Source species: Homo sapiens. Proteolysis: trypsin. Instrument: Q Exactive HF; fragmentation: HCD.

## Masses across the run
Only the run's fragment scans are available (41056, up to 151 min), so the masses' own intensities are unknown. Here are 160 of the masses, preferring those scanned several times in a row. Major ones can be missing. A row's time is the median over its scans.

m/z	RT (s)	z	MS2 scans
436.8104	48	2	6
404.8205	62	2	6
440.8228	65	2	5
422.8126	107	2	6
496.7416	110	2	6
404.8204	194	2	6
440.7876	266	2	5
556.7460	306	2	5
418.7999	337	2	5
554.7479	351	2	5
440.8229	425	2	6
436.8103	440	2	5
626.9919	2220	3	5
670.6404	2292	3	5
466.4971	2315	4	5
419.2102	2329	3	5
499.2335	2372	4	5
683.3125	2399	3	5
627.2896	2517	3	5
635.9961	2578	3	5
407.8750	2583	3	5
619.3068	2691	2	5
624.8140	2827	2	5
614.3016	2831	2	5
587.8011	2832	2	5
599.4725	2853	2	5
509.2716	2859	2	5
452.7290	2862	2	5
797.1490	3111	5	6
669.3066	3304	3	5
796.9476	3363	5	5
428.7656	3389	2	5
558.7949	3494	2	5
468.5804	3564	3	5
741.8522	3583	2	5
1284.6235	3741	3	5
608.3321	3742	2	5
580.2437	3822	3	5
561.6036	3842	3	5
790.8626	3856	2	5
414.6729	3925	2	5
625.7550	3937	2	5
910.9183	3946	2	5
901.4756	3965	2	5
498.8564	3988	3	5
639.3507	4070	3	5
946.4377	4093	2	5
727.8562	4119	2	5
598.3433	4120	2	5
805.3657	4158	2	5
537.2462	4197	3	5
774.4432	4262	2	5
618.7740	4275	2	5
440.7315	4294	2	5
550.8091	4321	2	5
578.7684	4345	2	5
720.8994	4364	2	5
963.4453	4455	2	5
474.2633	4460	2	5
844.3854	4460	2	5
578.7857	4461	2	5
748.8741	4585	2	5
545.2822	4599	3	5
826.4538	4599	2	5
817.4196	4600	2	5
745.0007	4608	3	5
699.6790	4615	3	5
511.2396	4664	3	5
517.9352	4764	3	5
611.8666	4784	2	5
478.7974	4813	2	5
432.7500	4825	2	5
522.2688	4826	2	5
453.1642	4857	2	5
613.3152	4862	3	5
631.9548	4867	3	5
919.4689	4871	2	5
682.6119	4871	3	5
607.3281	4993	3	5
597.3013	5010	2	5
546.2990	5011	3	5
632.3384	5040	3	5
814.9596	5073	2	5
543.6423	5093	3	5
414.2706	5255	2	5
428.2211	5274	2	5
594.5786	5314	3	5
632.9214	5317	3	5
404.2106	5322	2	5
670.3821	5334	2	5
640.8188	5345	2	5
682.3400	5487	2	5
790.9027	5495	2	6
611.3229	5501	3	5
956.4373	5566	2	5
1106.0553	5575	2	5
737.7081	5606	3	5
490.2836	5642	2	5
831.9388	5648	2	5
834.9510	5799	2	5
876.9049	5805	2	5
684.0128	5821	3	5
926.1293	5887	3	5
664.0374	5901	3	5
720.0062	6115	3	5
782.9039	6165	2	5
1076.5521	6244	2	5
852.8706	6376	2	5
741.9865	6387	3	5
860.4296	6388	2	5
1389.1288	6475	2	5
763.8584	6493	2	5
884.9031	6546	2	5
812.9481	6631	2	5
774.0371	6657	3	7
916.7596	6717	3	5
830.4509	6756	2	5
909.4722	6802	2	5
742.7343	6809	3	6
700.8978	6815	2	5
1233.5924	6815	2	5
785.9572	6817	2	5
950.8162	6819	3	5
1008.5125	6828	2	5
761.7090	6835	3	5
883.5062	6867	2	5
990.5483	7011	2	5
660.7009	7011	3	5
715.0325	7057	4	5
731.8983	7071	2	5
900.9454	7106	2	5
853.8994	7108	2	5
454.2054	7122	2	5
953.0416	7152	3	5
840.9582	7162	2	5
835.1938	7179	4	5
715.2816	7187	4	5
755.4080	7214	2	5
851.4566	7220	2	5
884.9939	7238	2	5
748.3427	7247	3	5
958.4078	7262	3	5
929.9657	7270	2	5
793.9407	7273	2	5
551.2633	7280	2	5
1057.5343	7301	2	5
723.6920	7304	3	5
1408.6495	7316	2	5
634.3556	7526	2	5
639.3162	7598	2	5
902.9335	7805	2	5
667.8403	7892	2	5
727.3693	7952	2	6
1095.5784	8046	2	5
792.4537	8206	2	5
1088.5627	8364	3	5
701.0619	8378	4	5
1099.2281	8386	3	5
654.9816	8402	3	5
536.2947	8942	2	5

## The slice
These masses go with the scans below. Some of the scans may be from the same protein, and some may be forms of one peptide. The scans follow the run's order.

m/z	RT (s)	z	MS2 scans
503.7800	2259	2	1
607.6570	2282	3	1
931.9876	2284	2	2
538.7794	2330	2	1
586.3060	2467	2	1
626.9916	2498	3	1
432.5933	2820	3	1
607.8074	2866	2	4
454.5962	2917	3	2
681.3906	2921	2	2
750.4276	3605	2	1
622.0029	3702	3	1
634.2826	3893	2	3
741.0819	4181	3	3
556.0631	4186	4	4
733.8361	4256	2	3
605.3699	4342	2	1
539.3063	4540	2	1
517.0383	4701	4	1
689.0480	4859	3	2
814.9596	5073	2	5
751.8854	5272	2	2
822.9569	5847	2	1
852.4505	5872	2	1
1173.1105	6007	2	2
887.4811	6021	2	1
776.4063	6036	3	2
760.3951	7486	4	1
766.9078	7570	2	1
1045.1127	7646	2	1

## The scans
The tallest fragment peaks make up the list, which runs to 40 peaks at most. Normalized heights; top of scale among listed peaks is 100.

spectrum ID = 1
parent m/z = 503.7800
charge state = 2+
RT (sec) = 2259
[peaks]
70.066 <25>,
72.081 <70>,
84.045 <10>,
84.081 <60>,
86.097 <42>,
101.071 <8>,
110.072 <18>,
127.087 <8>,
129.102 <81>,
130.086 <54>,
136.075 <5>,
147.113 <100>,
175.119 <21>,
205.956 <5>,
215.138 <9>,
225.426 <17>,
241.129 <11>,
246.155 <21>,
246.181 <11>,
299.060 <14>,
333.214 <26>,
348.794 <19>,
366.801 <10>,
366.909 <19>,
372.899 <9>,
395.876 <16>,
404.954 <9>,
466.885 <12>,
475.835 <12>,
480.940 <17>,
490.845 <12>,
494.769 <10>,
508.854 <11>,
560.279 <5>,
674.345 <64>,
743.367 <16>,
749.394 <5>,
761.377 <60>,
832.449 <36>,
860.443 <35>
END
Assignments:
mz,ion
147.113,y1 +K
246.181,y2 +V
333.214,y3 +S
749.394,y7
674.345,b6
761.377,b7 +S
860.443,b8 +V
129.102,y1-H2O
130.086,y1-NH3
241.129,b2-NH3
743.367,b7-H2O
832.449,a8
494.769,precursor-H2O++
215.138,internal LT
72.081,imm V
84.081,imm K-NH3
86.097,imm L/I
Sequences that fit:
1) TRLTSDSVK | 99%
Source protein: Pyruvate carboxylase, mitochondrial (PC, P11498)

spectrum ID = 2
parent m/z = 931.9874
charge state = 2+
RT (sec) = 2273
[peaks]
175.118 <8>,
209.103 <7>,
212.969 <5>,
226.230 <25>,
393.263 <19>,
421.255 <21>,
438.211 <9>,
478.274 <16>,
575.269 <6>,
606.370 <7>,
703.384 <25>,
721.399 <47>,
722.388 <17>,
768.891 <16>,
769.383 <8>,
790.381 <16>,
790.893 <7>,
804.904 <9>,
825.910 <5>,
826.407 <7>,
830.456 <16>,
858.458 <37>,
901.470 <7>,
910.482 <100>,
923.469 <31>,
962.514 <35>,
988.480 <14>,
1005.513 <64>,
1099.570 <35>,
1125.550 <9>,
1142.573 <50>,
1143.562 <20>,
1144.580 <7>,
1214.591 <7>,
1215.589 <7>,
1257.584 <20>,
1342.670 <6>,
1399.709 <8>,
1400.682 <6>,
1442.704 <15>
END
Assignments: no ion series assigned
Sequences that fit: no peptide assigned

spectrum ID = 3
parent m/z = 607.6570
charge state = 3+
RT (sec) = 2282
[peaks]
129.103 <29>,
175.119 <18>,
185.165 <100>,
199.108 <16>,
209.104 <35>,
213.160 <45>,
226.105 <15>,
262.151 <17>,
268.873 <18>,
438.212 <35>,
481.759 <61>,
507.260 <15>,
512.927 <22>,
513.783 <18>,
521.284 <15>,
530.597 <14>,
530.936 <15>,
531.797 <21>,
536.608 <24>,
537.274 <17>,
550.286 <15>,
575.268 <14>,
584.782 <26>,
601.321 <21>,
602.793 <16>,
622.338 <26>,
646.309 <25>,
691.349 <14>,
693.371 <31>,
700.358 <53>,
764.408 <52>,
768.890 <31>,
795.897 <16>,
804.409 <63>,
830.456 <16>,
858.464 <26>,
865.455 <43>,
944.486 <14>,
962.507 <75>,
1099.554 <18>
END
Assignments:
mz,ion
175.119,y1 +R
262.151,y2 +S
521.284,y4 +KM
622.338,y5 +T
693.371,y6 +A
764.408,y7 +A
865.455,y8 +T
962.507,y9 +P
481.759,y9++
1099.554,y10 +H
550.286,y10++
700.358,y13++ +GKD
768.890,y14++ +H
512.927,y14+++
804.409,y15++ +A
536.608,y15+++
213.160,b2 +VI
858.464,b8
944.486,y9-H2O
691.349,y13-H2O++
795.897,y15-NH3++
185.165,a2
601.321,precursor-H2O+++
199.108,internal PT
209.104,internal AH
438.212,internal HGKD
Sequences that fit:
1) VIAHGKDHPTAATKMSR at M+1 | 99%
Source protein: Pyruvate carboxylase, mitochondrial (PC, P11498)

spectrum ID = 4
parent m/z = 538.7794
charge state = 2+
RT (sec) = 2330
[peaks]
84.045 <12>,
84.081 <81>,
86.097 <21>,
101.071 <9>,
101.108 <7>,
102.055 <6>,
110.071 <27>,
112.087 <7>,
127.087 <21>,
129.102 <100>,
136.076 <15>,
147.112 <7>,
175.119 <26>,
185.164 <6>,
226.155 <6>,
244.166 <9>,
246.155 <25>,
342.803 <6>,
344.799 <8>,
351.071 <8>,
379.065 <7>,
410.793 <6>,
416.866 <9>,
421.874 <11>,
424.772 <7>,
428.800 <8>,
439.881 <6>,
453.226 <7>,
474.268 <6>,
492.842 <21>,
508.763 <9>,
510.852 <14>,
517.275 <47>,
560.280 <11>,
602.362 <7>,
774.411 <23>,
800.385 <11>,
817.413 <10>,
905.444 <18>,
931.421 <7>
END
Assignments: no ion series assigned
Sequences that fit: unknown

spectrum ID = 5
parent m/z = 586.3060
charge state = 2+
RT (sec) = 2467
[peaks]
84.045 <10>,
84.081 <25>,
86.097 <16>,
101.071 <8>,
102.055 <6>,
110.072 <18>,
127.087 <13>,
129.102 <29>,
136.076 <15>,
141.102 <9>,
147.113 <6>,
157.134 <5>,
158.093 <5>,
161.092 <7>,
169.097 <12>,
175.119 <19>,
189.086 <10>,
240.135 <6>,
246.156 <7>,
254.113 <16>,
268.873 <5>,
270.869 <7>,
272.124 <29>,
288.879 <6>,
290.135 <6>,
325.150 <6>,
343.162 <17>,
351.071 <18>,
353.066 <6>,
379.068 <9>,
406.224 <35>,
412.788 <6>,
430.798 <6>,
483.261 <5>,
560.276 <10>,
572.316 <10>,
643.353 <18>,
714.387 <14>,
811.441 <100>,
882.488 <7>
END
Assignments:
mz,ion
175.119,y1 +R
572.316,y5
643.353,y6 +A
714.387,y7 +A
811.441,y8 +P
406.224,y8++
882.488,y9 +A
189.086,b2 +TS
290.135,b3 +T
158.093,y1-NH3
483.261,y10-H2O++
272.124,b3-H2O
343.162,b4-H2O
161.092,a2
141.102,internal AP-CO
169.097,internal AP
240.135,internal APA
Sequences that fit:
1) TSTAPAASPNVR | 99%
Source protein: Pyruvate carboxylase, mitochondrial (PC, P11498)

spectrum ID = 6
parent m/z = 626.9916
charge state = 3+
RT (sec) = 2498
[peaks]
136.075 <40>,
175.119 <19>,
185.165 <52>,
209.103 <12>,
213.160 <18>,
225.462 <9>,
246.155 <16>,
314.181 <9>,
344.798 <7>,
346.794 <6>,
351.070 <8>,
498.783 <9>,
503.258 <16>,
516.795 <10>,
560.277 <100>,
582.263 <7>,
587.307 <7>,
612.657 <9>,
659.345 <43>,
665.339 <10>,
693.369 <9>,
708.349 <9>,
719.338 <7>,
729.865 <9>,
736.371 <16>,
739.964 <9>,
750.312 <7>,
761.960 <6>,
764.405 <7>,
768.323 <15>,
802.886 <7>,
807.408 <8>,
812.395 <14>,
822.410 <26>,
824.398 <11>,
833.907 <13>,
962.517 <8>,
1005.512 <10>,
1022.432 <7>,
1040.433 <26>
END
Assignments:
mz,ion
175.119,y1 +R
693.369,y6
962.517,y9 +PTA
729.865,y13++
833.907,y15++ +AH
213.160,b2 +VI
764.405,b7
185.165,a2
Sequences that fit:
1) VIAHGK[+43.0058]DH[+15.9949]PTAATKMSR | 35%
Source protein: Pyruvate carboxylase, mitochondrial (PC, P11498), if the peptide is right

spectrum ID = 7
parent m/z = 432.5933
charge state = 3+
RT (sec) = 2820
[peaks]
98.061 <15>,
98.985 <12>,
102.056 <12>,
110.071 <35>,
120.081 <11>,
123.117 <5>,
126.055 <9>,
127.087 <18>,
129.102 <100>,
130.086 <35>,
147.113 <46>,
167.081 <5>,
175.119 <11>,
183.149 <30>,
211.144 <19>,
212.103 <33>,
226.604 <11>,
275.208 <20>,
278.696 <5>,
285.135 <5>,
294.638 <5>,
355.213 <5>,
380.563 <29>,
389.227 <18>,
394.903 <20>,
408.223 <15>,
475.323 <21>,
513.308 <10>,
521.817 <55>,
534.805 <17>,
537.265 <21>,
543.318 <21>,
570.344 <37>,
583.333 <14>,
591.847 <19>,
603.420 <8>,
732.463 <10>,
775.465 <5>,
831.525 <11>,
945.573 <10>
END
Assignments: no ion series assigned
Sequences that fit: not identified

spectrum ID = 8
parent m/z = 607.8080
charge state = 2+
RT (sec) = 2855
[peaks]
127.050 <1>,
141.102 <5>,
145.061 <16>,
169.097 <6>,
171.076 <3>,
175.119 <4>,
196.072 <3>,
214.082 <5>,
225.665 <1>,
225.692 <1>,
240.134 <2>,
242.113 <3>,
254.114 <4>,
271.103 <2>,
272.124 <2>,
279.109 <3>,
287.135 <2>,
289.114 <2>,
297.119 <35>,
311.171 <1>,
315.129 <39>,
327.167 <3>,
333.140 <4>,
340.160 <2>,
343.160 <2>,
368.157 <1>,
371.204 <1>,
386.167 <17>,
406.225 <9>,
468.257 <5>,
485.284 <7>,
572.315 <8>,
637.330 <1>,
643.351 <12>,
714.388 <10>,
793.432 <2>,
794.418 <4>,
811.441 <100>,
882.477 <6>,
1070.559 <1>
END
Compared with scan 5, this peptide measures about 43.00 Da heavier. Shared peaks include scan 5's y1, y5, y6, y7, y8, y8++ and y9. Moved by the same mass: scan 5's b3 to 333.140.
Assignments:
mz,ion
175.119,y1 +R
485.284,y4 +PNV
572.315,y5 +S
643.351,y6 +A
714.388,y7 +A
811.441,y8 +P
406.225,y8++
882.477,y9 +A
1070.559,y11 +ST
145.061,b1 +[+43.0058]-T
333.140,b3 +ST
371.204,y3-NH3
468.257,y4-NH3
793.432,y8-H2O
794.418,y8-NH3
214.082,b2-H2O
315.129,b3-H2O
386.167,b4-H2O
141.102,internal AP-CO
169.097,internal AP
240.134,internal APA
311.171,internal PNV
327.167,internal PAAS
Sequences that fit:
1) [+43.0058]-TSTAPAASPNVR | 90%
Source protein: Pyruvate carboxylase, mitochondrial (PC, P11498)

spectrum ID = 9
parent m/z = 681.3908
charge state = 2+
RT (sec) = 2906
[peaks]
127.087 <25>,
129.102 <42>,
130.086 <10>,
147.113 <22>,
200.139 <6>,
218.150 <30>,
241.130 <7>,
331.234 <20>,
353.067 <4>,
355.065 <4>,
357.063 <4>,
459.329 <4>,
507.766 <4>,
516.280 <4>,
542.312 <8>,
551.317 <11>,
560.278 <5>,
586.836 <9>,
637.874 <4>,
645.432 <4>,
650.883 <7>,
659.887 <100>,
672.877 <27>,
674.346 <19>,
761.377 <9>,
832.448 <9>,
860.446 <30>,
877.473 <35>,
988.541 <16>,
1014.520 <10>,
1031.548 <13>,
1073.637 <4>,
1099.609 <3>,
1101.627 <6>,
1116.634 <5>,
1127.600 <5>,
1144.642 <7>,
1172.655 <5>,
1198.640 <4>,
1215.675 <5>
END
Compared with scan 1, this peptide measures about 355.22 Da heavier. The peaks in common include that scan's b6, b7, b8 and y1.
Assignments:
mz,ion
147.113,y1 +K
218.150,y2 +A
331.234,y3 +L
674.346,b6
761.377,b7 +S
860.446,b8 +V
1031.548,b9 +K[+43.0058]
516.280,b9++
1144.642,b10 +L
1215.675,b11 +A
129.102,y1-H2O
130.086,y1-NH3
200.139,y2-H2O
241.130,b2-NH3
1014.520,b9-NH3
507.766,b9-NH3++
1127.600,b10-NH3
1198.640,b11-NH3
832.448,a8
1116.634,a10
672.877,precursor-NH3++
Sequences that fit:
1) TRLTSDSVK[+43.0058]LAK | 90%
Source protein: Pyruvate carboxylase, mitochondrial (PC, P11498)

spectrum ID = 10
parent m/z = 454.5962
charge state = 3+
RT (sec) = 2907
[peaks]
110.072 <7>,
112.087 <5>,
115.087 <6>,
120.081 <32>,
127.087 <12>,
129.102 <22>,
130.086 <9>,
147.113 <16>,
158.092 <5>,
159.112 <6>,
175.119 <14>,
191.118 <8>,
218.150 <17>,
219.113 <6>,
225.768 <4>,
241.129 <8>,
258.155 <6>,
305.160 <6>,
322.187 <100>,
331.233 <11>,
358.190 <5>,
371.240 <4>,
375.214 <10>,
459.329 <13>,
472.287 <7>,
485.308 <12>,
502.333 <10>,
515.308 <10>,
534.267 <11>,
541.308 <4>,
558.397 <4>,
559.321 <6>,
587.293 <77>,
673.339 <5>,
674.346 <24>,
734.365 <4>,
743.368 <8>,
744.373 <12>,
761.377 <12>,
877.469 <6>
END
The same neutral mass as scan 9, at another charge and at about the same time. The peaks in common include that scan's b6, b7, y1, y2 and y3.
Assignments:
mz,ion
147.113,y1 +K
218.150,y2 +A
331.233,y3 +L
502.333,y4 +K[+43.0058]
258.155,b2 +TR
371.240,b3 +L
472.287,b4 +T
559.321,b5 +S
674.346,b6 +D
761.377,b7 +S
129.102,y1-H2O
130.086,y1-NH3
485.308,y4-NH3
241.129,b2-NH3
541.308,b5-H2O
743.368,b7-H2O
112.087,imm R-NH3
Sequences that fit:
1) TRLTSDSVK[+43.0058]LAK | 90%
Source protein: Pyruvate carboxylase, mitochondrial (PC, P11498)

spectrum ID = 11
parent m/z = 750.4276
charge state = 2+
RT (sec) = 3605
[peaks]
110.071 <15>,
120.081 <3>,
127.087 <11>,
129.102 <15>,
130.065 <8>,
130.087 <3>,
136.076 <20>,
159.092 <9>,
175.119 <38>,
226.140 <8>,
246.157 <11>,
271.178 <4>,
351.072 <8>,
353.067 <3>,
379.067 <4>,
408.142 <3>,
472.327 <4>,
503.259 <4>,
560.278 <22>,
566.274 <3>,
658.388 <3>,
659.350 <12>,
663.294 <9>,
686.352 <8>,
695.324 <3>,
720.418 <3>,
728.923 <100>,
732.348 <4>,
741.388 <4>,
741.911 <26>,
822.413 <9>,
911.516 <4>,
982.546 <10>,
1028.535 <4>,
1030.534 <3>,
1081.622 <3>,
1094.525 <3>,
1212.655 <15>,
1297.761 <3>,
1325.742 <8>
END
Assignments:
mz,ion
175.119,y1 +R
472.327,y4 +IAI
658.388,y6 +GE
271.178,b2 +K[+43.0058]V
1028.535,b9
1212.655,b11 +IA
1325.742,b12 +I
911.516,y8-NH3
982.546,y9-NH3
1081.622,y10-NH3
741.911,precursor-NH3++
Sequences that fit:
1) K[+43.0058]VMVANRGEIAIR | 85%
Source protein: Pyruvate carboxylase, mitochondrial (PC, P11498)

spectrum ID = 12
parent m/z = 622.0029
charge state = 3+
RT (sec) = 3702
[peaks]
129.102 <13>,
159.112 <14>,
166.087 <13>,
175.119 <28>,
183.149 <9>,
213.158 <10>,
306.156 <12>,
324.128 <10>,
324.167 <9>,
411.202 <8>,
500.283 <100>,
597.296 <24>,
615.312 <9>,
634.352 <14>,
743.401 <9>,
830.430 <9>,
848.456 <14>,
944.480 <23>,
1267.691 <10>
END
Assignments:
mz,ion
175.119,y1 +R
500.283,y4 +PID
615.312,y5 +D
743.401,y6 +K
830.430,y7 +S
944.480,y8 +N
1267.691,y11 +PLL
634.352,y11++
324.167,b3 +SVH
411.202,b4 +S
597.296,b6 +SV
306.156,b3-H2O
159.112,a2
Sequences that fit:
1) SVHSSVPLLNSKDPIDR | 99%
Source protein: Acetyl-CoA carboxylase 1 (ACACA, Q13085)

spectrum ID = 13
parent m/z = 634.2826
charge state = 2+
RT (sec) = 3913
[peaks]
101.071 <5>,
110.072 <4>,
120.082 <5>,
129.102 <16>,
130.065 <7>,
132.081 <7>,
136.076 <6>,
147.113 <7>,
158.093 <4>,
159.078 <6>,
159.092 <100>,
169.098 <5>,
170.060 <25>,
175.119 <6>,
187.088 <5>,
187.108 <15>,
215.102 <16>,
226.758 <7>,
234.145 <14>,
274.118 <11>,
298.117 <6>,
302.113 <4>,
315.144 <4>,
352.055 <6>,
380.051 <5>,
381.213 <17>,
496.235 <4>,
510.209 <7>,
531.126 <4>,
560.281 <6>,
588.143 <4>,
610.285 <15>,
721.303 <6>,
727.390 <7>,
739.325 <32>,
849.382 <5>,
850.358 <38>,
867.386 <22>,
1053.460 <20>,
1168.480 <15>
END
Assignments:
mz,ion
147.113,y1 +K
234.145,y2 +S
381.213,y3 +F
496.235,y4 +D
610.285,y5 +N
739.325,y6 +E
867.386,y7 +Q
1053.460,y8 +W
1168.480,y9 +D
215.102,b2 +VD
129.102,y1-H2O
721.303,y6-H2O
849.382,y7-H2O
850.358,y7-NH3
187.108,a2
274.118,internal DW-CO
302.113,internal DW
315.144,internal WQ
101.071,imm Q
120.082,imm F
159.092,imm W
Sequences that fit:
1) VDWQENDFSK | 99%
Source protein: Acetyl-CoA carboxylase 1 (ACACA, Q13085)

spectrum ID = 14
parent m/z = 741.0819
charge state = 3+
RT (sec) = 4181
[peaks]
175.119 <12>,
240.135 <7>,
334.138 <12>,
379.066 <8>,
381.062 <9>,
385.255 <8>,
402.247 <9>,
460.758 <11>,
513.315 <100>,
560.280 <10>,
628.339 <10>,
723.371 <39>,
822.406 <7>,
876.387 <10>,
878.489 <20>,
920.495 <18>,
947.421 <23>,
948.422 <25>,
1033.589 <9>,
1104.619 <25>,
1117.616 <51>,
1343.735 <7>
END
Assignments:
mz,ion
175.119,y1 +R
513.315,y4 +PQL
628.339,y5 +D
878.489,y7 +HL
1117.616,y10 +PAA
920.495,b7
460.758,b7++
1033.589,b8 +I
1104.619,b9 +A
1343.735,b12 +PAA
240.135,internal APA
Sequences that fit:
1) RHQK[+43.0058]VVEIAPAAHLDPQLR | 40%
Source protein: Pyruvate carboxylase, mitochondrial (PC, P11498), if the peptide is right

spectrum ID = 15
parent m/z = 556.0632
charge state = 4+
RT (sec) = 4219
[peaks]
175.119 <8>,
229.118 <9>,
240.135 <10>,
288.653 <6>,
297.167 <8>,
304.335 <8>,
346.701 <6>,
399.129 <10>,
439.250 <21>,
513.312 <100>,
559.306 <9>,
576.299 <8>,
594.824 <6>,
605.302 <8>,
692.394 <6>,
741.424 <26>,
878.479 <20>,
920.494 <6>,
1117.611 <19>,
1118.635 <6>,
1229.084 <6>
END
Assignments:
mz,ion
175.119,y1 +R
513.312,y4 +PQL
741.424,y6 +LD
878.479,y7 +H
1117.611,y10 +PAA
559.306,y10++
594.824,y11++ +A
297.167,b4++
692.394,b5 +V
346.701,b5++
920.494,b7 +VE
576.299,b4-NH3
288.653,b4-NH3++
229.118,internal VE
240.135,internal APA
605.302,internal PAAHLD
Sequences that fit:
1) RHQK[+43.0058]VVEIAPAAHLDPQLR | 60%
2) [+43.0058]-RHQKVVEIAPAAHLDPQLR | 30%
Too few site-determining ions to place the modification firmly.
Source protein: Pyruvate carboxylase, mitochondrial (PC, P11498)

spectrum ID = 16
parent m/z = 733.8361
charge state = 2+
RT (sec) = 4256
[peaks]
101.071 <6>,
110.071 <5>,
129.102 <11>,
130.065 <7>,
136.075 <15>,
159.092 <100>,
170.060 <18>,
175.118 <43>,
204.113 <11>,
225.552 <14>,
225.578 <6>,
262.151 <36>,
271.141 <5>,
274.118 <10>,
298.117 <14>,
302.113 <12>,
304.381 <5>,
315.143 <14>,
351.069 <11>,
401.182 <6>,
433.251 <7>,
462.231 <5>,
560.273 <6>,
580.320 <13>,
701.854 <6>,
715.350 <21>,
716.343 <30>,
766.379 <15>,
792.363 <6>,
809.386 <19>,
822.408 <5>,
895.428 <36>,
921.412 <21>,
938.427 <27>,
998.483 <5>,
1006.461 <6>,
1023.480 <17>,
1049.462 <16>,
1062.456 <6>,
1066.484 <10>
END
Relative to scan 13, the neutral mass is about 199.11 Da heavier. Moved by the same mass: scan 13's y2 to 433.251 (y3 here), y3 to 580.320 (y4 here), y5 to 809.386 (y6 here), y6 to 938.427 (y7 here), y7 to 1066.484 (y8 here).
Assignments:
mz,ion
175.118,y1 +R
433.251,y3 +SK[+43.0058]
580.320,y4 +F
809.386,y6 +ND
938.427,y7 +E
1066.484,y8 +Q
401.182,b3 +VDW
792.363,y6-NH3
921.412,y7-NH3
1049.462,y8-NH3
274.118,internal DW-CO
302.113,internal DW
315.143,internal WQ
101.071,imm Q
159.092,imm W
Sequences that fit:
1) VDWQENDFSK[+43.0058]R | 90%
Source protein: Acetyl-CoA carboxylase 1 (ACACA, Q13085)

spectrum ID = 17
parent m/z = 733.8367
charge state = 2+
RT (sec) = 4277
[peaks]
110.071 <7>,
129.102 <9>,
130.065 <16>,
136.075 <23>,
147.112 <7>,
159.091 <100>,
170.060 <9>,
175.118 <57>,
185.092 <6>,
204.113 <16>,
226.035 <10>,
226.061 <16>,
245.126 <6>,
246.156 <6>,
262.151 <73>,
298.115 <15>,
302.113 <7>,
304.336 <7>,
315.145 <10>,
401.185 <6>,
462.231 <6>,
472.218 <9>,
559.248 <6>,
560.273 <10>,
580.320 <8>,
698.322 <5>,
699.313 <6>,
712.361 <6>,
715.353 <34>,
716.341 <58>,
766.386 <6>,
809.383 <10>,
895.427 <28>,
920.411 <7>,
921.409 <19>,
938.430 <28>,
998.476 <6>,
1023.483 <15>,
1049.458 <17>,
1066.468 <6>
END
The same precursor as scan 16 and at about the same time. The peaks in common include that scan's b3, y1, y4, y6 and y7.
Assignments:
mz,ion
175.118,y1 +R
580.320,y4 +FSK[+43.0058]
809.383,y6 +ND
938.430,y7 +E
401.185,b3 +VDW
920.411,y7-H2O
921.409,y7-NH3
1049.458,y8-NH3
159.091,imm W
Sequences that fit:
1) VDWQENDFSK[+43.0058]R | 90%
Source protein: Acetyl-CoA carboxylase 1 (ACACA, Q13085)

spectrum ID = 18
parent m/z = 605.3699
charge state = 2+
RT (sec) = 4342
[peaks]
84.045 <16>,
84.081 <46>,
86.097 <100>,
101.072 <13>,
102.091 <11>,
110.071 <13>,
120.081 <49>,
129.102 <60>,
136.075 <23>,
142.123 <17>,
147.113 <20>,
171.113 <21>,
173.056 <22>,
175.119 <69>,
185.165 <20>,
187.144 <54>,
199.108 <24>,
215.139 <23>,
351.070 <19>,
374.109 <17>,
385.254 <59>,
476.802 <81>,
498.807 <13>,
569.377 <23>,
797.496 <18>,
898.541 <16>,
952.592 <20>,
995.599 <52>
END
Assignments:
mz,ion
175.119,y1 +R
385.254,y3 +PI
569.377,y5 +AI
797.496,y7 +GK[+43.0058]
898.541,y8 +T
995.599,y9 +P
215.139,b2 +LT
187.144,a2
171.113,internal TP-CO
199.108,internal TP
86.097,imm L/I
Sequences that fit:
1) LTPTGK[+43.0058]AIPIR | 90%
Source protein: Acetyl-CoA carboxylase 1 (ACACA, Q13085)

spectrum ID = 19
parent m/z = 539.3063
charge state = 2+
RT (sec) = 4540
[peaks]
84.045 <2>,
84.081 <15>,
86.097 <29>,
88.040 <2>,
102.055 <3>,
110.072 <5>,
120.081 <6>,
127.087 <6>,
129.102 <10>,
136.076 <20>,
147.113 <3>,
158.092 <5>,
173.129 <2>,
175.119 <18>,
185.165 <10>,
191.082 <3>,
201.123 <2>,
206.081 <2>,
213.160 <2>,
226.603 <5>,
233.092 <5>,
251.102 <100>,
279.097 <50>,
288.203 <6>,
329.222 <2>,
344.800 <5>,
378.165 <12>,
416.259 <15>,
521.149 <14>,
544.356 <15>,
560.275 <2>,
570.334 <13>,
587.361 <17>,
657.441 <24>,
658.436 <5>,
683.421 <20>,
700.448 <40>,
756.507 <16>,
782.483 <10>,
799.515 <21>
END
Assignments:
mz,ion
175.119,y1 +R
288.203,y2 +I
416.259,y3 +Q
587.361,y4 +K[+43.0058]
700.448,y5 +L
799.515,y6 +V
279.097,b2 +DY
378.165,b3 +V
158.092,y1-NH3
570.334,y4-NH3
683.421,y5-NH3
782.483,y6-NH3
88.040,a1
251.102,a2
185.165,internal VL-CO
213.160,internal VL
84.045,imm Q-NH3
86.097,imm L/I
136.076,imm Y
Sequences that fit:
1) DYVLK[+43.0058]QIR | 90%
Source protein: Acetyl-CoA carboxylase 1 (ACACA, Q13085)

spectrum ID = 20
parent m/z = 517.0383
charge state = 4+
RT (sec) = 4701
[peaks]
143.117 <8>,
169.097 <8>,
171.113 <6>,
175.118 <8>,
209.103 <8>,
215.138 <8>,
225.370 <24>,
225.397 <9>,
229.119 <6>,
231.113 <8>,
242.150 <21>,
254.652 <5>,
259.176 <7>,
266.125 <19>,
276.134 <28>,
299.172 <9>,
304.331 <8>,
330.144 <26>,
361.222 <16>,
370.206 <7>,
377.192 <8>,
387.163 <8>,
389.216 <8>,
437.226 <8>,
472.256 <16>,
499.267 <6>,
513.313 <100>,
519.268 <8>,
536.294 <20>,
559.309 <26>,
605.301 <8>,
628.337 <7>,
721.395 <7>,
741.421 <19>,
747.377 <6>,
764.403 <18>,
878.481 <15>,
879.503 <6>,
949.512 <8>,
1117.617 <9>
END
Assignments:
mz,ion
175.118,y1 +R
513.313,y4 +PQL
628.337,y5 +D
741.421,y6 +L
878.481,y7 +H
949.512,y8 +A
1117.617,y10 +PA
559.309,y10++
266.125,b2 +HQ
437.226,b3 +K[+43.0058]
536.294,b4 +V
764.403,b6 +VE
519.268,b4-NH3
747.377,b6-NH3
169.097,internal AP
209.103,internal AH
229.119,internal VE
242.150,internal QL
377.192,internal PAAH
605.301,internal PAAHLD
Sequences that fit:
1) HQK[+43.0058]VVEIAPAAHLDPQLR | 90%
Source protein: Pyruvate carboxylase, mitochondrial (PC, P11498)

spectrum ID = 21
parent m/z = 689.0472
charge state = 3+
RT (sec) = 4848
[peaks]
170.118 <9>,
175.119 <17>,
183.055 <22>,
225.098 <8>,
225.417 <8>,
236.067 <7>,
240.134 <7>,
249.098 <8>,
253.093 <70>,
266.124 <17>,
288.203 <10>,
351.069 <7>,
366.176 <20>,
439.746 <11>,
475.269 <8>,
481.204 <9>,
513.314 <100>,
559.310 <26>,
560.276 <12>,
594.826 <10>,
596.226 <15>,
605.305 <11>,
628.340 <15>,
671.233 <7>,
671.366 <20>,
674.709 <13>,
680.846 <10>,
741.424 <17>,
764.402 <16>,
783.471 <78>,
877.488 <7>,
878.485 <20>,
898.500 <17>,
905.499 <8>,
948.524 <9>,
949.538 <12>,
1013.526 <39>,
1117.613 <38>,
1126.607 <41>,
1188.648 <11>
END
Same neutral mass as scan 20, in a different charge state, but 2 min later. The peaks in common include that scan's b6, y1, y4, y5, y6, y7, y10 and y10++.
Assignments:
mz,ion
175.119,y1 +R
288.203,y2 +L
513.314,y4 +PQ
628.340,y5 +D
741.424,y6 +L
878.485,y7 +H
439.746,y7++
475.269,y8++ +A
1117.613,y10 +PA
559.310,y10++
1188.648,y11 +A
594.826,y11++
266.124,b2 +HQ
764.402,b6
877.488,b7 +I
948.524,b8 +A
249.098,b2-NH3
240.134,internal APA
366.176,internal HLD
605.305,internal PAAHLD
Sequences that fit:
1) HQK[+43.0058]VVEIAPAAHLDPQLR | 85%
Source protein: Pyruvate carboxylase, mitochondrial (PC, P11498)

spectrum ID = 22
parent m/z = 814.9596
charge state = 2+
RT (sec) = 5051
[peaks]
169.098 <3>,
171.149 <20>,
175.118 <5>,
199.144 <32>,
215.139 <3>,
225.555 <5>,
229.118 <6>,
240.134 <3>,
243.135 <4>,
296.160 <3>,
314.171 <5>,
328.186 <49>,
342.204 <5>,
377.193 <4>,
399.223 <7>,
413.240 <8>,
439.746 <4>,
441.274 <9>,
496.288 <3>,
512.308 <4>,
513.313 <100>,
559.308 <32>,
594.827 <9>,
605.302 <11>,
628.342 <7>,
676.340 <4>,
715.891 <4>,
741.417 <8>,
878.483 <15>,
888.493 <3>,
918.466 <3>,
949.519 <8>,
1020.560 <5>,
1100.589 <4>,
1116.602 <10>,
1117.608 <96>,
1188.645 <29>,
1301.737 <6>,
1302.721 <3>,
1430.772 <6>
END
Relative to scan 21, the neutral mass is about 436.22 Da lighter. The peaks in common include scan 21's y4, y5, y7, y7++, y10, y10++, y11 and y11++. Moved by the same mass: that scan's b6 to 328.186 (b3 here), b7 to 441.274 (b4 here), b8 to 512.308 (b5 here).
Assignments:
mz,ion
175.118,y1 +R
513.313,y4 +PQL
628.342,y5 +D
878.483,y7 +HL
439.746,y7++
949.519,y8 +A
1020.560,y9 +A
1117.608,y10 +P
559.308,y10++
1188.645,y11 +A
594.827,y11++
1301.737,y12 +I
1430.772,y13 +E
715.891,y13++
199.144,b2 +VV
328.186,b3 +E
441.274,b4 +I
512.308,b5 +A
888.493,b9
1116.602,b11 +LD
496.288,y4-NH3
1100.589,y10-NH3
171.149,a2
169.098,internal AP
215.139,internal EI-CO
229.118,internal VE
240.134,internal APA
243.135,internal EI
296.160,internal EIA-H2O
314.171,internal EIA
342.204,internal VEI
377.193,internal PAAH
413.240,internal VEIA
605.302,internal PAAHLD
Sequences that fit:
1) VVEIAPAAHLDPQLR | 99%
Source protein: Pyruvate carboxylase, mitochondrial (PC, P11498)

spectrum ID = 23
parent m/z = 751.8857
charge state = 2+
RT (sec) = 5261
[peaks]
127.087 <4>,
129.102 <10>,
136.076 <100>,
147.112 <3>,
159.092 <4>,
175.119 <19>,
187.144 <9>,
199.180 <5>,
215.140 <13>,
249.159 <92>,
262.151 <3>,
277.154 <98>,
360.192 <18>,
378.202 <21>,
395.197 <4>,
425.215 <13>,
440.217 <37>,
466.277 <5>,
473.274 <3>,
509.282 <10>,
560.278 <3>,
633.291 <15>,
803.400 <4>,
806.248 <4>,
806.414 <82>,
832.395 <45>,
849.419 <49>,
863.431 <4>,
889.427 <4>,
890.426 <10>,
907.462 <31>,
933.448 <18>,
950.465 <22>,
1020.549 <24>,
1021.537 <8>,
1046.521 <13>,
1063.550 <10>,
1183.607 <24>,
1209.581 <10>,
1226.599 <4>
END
Assignments:
mz,ion
175.119,y1 +R
509.282,y3 +YK[+43.0058]
849.419,y6 +PQD
425.215,y6++
950.465,y7 +T
1063.550,y8 +L
277.154,b2 +YL
440.217,b3 +Y
832.395,y6-NH3
933.448,y7-NH3
1046.521,y8-NH3
1209.581,y9-NH3
249.159,a2
187.144,internal LT-CO
215.140,internal LT
360.192,internal YLT-H2O
378.202,internal YLT
136.076,imm Y
Sequences that fit:
1) YLYLTPQDYK[+43.0058]R | 90%
Source protein: Acetyl-CoA carboxylase 1 (ACACA, Q13085)

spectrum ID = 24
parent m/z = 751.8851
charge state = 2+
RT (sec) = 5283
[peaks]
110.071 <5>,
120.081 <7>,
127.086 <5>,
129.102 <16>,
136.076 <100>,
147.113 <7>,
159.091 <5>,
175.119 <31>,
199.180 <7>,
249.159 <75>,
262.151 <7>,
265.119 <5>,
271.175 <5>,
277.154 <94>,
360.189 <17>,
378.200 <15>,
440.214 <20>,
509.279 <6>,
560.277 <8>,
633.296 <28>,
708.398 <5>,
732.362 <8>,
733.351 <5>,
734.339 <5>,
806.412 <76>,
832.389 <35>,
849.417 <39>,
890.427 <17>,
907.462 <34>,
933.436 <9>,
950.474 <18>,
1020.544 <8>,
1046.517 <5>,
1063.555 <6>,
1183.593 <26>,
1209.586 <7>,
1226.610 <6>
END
The same precursor as scan 23 and at about the same time. Recurring here: scan 23's b2, b3, y1, y3, y6, y7 and y8.
Assignments:
mz,ion
175.119,y1 +R
509.279,y3 +YK[+43.0058]
849.417,y6 +PQD
950.474,y7 +T
1063.555,y8 +L
1226.610,y9 +Y
277.154,b2 +YL
440.214,b3 +Y
832.389,y6-NH3
933.436,y7-NH3
1046.517,y8-NH3
1209.586,y9-NH3
249.159,a2
360.189,internal YLT-H2O
378.200,internal YLT
136.076,imm Y
Sequences that fit:
1) YLYLTPQDYK[+43.0058]R | 90%
Source protein: Acetyl-CoA carboxylase 1 (ACACA, Q13085)

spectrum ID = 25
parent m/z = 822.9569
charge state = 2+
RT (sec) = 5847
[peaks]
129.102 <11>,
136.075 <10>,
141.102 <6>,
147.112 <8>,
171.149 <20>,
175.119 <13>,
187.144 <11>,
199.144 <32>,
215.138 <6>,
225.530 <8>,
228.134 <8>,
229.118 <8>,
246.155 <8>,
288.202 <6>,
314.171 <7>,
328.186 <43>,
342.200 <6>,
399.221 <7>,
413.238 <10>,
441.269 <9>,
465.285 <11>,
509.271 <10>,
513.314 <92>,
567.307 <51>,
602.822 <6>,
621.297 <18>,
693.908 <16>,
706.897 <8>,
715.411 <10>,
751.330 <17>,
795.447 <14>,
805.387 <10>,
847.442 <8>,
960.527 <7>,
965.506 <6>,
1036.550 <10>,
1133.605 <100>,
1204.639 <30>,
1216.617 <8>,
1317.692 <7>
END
Compared with scan 22, this peptide measures about 15.99 Da heavier. Shared peaks include scan 22's b2, b3, b4, y1 and y4. Shifted by that mass, divided by the ion's charge: scan 22's y8 to 965.506, y9 to 1036.550, y10 to 1133.605, y10++ to 567.307, y11 to 1204.639.
Assignments:
mz,ion
175.119,y1 +R
288.202,y2 +L
513.314,y4 +PQ
965.506,y8
1036.550,y9 +A
1133.605,y10 +P
567.307,y10++
1204.639,y11 +A
602.822,y11++
199.144,b2 +VV
328.186,b3 +E
441.269,b4 +I
171.149,a2
229.118,internal VE
314.171,internal EIA
342.200,internal VEI
413.238,internal VEIA
621.297,internal PAAH[+15.9949]LD
Sequences that fit:
1) VVEIAPAAH[+15.9949]LDPQLR | 70%
Source protein: Pyruvate carboxylase, mitochondrial (PC, P11498), if the peptide is right

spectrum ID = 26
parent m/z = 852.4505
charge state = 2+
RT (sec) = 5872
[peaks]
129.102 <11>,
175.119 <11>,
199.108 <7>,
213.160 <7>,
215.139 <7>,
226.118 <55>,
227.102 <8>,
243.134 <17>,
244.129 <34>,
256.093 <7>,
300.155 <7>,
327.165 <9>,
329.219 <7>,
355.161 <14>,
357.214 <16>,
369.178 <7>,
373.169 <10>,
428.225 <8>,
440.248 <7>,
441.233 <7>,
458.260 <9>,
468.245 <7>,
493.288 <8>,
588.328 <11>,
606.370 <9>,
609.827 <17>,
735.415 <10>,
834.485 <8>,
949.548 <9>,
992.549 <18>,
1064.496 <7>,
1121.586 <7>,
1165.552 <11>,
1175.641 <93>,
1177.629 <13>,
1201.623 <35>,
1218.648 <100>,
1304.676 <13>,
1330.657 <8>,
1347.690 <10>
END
Assignments:
mz,ion
175.119,y1 +R
493.288,y3 +K[+43.0058]F
606.370,y4 +I
735.415,y5 +E
834.485,y6 +V
992.549,y8 +GT
1121.586,y9 +E
1218.648,y10 +P
609.827,y10++
1347.690,y11 +E
244.129,b3 +GSV
357.214,b4 +L
1201.623,y10-NH3
1330.657,y11-NH3
226.118,b3-H2O
468.245,b5-H2O
329.219,a4
199.108,internal EP-CO
213.160,internal VL
215.139,internal LE-CO
227.102,internal EP
243.134,internal LE
Sequences that fit:
1) GSVLEPEGTVEIK[+43.0058]FR | 90%
Source protein: Acetyl-CoA carboxylase 1 (ACACA, Q13085)

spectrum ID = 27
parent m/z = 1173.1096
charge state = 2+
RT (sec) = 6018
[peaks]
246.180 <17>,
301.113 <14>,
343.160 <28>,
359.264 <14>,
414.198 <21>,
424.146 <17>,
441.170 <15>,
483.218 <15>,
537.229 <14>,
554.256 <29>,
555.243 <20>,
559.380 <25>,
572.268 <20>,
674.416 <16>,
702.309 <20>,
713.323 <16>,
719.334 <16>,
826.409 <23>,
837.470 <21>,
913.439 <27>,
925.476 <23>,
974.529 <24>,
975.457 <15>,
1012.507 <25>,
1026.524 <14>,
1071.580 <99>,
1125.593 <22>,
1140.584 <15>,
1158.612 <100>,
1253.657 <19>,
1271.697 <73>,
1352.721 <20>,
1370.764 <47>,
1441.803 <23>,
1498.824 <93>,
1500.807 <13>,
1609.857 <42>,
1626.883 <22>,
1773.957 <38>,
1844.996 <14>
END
Assignments:
mz,ion
246.180,y2 +VK
359.264,y3 +L
559.380,y5 +SL
837.470,y7 +YD
974.529,y8 +H
1071.580,y9 +P
1158.612,y10 +S
1271.697,y11 +I
1370.764,y12 +V
1441.803,y13 +A
1498.824,y14 +G
1626.883,y15 +Q
1773.957,y16 +F
1844.996,y17 +A
343.160,b3 +LDN
414.198,b4 +A
572.268,b6 +SA
719.334,b7 +F
975.457,b10 +QGA
1609.857,y15-NH3
483.218,b5-H2O
554.256,b6-H2O
555.243,b6-NH3
702.309,b7-NH3
301.113,internal DNA
713.323,internal PHYDSL
Sequences that fit:
1) LDNASAFQGAVISPHYDSLLVK | 99%
Source protein: Pyruvate carboxylase, mitochondrial (PC, P11498)

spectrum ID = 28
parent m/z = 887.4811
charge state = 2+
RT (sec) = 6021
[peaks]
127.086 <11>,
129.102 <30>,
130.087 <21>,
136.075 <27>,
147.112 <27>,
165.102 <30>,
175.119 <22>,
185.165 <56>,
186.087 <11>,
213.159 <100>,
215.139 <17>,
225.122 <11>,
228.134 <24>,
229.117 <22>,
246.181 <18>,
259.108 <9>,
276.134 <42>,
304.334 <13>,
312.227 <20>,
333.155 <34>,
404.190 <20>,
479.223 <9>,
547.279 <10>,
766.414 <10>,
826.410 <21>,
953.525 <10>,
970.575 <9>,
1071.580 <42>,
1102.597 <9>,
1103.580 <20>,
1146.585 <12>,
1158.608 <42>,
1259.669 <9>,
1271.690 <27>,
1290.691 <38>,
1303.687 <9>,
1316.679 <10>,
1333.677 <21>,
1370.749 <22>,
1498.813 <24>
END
Against scan 27, the neutral mass is about 571.26 Da lighter. The peaks in common include that scan's y2, y9, y10, y11, y12 and y14. Moved by the same mass: scan 27's b10 to 404.190 (b4 here).
Assignments:
mz,ion
147.112,y1 +K
246.181,y2 +V
1071.580,y9
1158.608,y10 +S
1271.690,y11 +I
1370.749,y12 +V
1498.813,y14 +GA
276.134,b2 +FQ
333.155,b3 +G
404.190,b4 +A
129.102,y1-H2O
130.087,y1-NH3
259.108,b2-NH3
228.134,internal GAV
136.075,imm Y
Sequences that fit:
1) FQGAVISPHYDSLLVK | 99%
Source protein: Pyruvate carboxylase, mitochondrial (PC, P11498)

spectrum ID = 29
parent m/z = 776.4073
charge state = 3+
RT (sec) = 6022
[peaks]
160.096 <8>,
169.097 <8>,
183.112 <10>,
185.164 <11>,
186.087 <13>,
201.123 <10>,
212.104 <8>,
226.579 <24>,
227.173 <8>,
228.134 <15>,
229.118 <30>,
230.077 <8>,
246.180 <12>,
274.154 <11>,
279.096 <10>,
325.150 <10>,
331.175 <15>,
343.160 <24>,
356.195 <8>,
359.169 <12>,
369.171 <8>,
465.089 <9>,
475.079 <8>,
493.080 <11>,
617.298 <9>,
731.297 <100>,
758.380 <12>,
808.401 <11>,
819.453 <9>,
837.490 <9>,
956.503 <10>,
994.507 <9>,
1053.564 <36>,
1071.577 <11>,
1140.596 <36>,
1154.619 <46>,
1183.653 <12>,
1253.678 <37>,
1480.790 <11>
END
Assignments:
mz,ion
246.180,y2 +VK
819.453,y7
956.503,y8 +H
1053.564,y9 +P
1140.596,y10 +S
1253.678,y11 +I
1480.790,y14 +GAV
229.118,b2 +LD
343.160,b3 +N
325.150,b3-H2O
201.123,a2
228.134,internal GAV
Sequences that fit:
1) LDNASAFQGAVISPHYD[-18.0106]SLLVK | 25%
2) LDNASAFQGAVISPHYDS[-18.0106]LLVK | 10%
Too few site-determining ions to place the modification firmly.
Source protein: Pyruvate carboxylase, mitochondrial (PC, P11498), if the peptide is right

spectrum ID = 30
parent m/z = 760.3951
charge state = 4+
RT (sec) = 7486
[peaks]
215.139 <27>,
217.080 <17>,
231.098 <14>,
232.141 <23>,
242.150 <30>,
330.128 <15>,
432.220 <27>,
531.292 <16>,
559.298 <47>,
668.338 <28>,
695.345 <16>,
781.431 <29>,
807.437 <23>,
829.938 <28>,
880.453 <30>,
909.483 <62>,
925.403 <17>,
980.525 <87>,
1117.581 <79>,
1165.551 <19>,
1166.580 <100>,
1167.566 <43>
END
Assignments:
mz,ion
232.141,y2 +GR
432.220,y4 +AE
531.292,y5 +V
668.338,y6 +H
781.431,y7 +I
909.483,y8 +Q
980.525,y9 +A
1117.581,y10 +H
559.298,y10++
829.938,y15++
880.453,y16++ +T
242.150,b2 +LQ
807.437,b7
1166.580,b10 +TEE
215.139,internal IT
217.080,internal TD
231.098,internal TE
330.128,internal DVD
Sequences that fit:
1) LQVEHTVTEEITDVDLVHAQIHVAEGR | 99%
Source protein: Pyruvate carboxylase, mitochondrial (PC, P11498)

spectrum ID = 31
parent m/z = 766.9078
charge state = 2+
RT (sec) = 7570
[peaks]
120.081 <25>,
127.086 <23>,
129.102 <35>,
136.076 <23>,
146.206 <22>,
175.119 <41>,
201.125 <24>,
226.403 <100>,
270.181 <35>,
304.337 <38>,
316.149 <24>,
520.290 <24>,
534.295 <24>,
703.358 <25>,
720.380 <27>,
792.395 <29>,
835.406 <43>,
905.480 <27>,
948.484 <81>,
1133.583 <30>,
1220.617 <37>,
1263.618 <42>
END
Assignments:
mz,ion
175.119,y1 +R
534.295,y4 +K[+43.0058]TS
720.380,y5 +W
835.406,y6 +D
948.484,y7 +L
1263.618,y10 +SDI
270.181,b3 +GVI
703.358,y5-NH3
129.102,a2
201.125,internal IS
316.149,internal ISD
Sequences that fit:
1) GVISDILDWK[+43.0058]TSR | 90%
Source protein: Acetyl-CoA carboxylase 1 (ACACA, Q13085)

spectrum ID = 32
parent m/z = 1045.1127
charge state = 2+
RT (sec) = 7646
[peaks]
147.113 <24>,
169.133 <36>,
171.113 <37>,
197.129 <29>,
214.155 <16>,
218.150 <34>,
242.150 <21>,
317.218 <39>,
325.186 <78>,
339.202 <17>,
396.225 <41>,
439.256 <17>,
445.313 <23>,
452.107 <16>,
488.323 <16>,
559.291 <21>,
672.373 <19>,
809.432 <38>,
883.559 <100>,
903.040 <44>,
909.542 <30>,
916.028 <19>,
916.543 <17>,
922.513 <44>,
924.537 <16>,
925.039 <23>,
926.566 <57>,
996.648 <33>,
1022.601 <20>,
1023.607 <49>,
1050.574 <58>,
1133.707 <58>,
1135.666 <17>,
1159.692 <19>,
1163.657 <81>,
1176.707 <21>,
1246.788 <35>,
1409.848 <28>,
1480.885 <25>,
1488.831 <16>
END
Assignments: no ion series assigned
Sequences that fit: not identified

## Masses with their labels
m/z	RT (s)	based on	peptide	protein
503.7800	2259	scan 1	TRLTSDSVK	PC
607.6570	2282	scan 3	VIAHGKDHPTAATKMSR at M+1	PC
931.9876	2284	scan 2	unknown	-
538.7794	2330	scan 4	unknown	-
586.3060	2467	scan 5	TSTAPAASPNVR	PC
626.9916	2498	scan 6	VIAHGK[+43.0058]DH[+15.9949]PTAATKMSR (only a guess)	PC, if the peptide is right
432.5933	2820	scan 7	unknown	-
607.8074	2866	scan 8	[+43.0058]-TSTAPAASPNVR	PC
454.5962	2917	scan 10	TRLTSDSVK[+43.0058]LAK	PC
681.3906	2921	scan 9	TRLTSDSVK[+43.0058]LAK	PC
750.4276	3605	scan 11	K[+43.0058]VMVANRGEIAIR	PC
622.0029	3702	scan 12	SVHSSVPLLNSKDPIDR	ACACA
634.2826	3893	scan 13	VDWQENDFSK	ACACA
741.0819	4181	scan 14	RHQK[+43.0058]VVEIAPAAHLDPQLR (only a guess)	PC, if the peptide is right
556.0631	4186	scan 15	RHQK[+43.0058]VVEIAPAAHLDPQLR (site uncertain)	PC
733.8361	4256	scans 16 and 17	VDWQENDFSK[+43.0058]R	ACACA
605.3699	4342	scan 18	LTPTGK[+43.0058]AIPIR	ACACA
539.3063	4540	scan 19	DYVLK[+43.0058]QIR	ACACA
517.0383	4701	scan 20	HQK[+43.0058]VVEIAPAAHLDPQLR	PC
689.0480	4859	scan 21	HQK[+43.0058]VVEIAPAAHLDPQLR	PC
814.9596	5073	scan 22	VVEIAPAAHLDPQLR	PC
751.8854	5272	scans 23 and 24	YLYLTPQDYK[+43.0058]R	ACACA
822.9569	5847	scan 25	VVEIAPAAH[+15.9949]LDPQLR (uncertain)	PC, if the peptide is right
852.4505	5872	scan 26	GSVLEPEGTVEIK[+43.0058]FR	ACACA
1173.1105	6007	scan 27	LDNASAFQGAVISPHYDSLLVK	PC
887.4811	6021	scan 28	FQGAVISPHYDSLLVK	PC
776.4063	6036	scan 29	LDNASAFQGAVISPHYD[-18.0106]SLLVK (only a guess)	PC, if the peptide is right
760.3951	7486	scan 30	LQVEHTVTEEITDVDLVHAQIHVAEGR	PC
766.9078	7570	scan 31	GVISDILDWK[+43.0058]TSR	ACACA
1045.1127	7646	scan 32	unknown	-

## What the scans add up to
- Scans 1, 3, 5, 8, 9, 10, 11, 15, 20, 21, 22, 27, 28 and 30: 11 peptides of Pyruvate carboxylase, mitochondrial (PC, P11498). These scans cover residues 19-30, 39-51, 270-300, 329-355 and 407-445 of its 1178 residues. Scans 6, 14, 25 and 29 may belong here too.
- Scans 12, 13, 16, 17, 18, 19, 23, 24, 26 and 31: 8 peptides of Acetyl-CoA carboxylase 1 (ACACA, Q13085). These scans cover residues 267-277, 1519-1529, 1750-1760, 1905-1921, 2115-2129, 2200-2212 and 2298-2305 of its 2346 residues.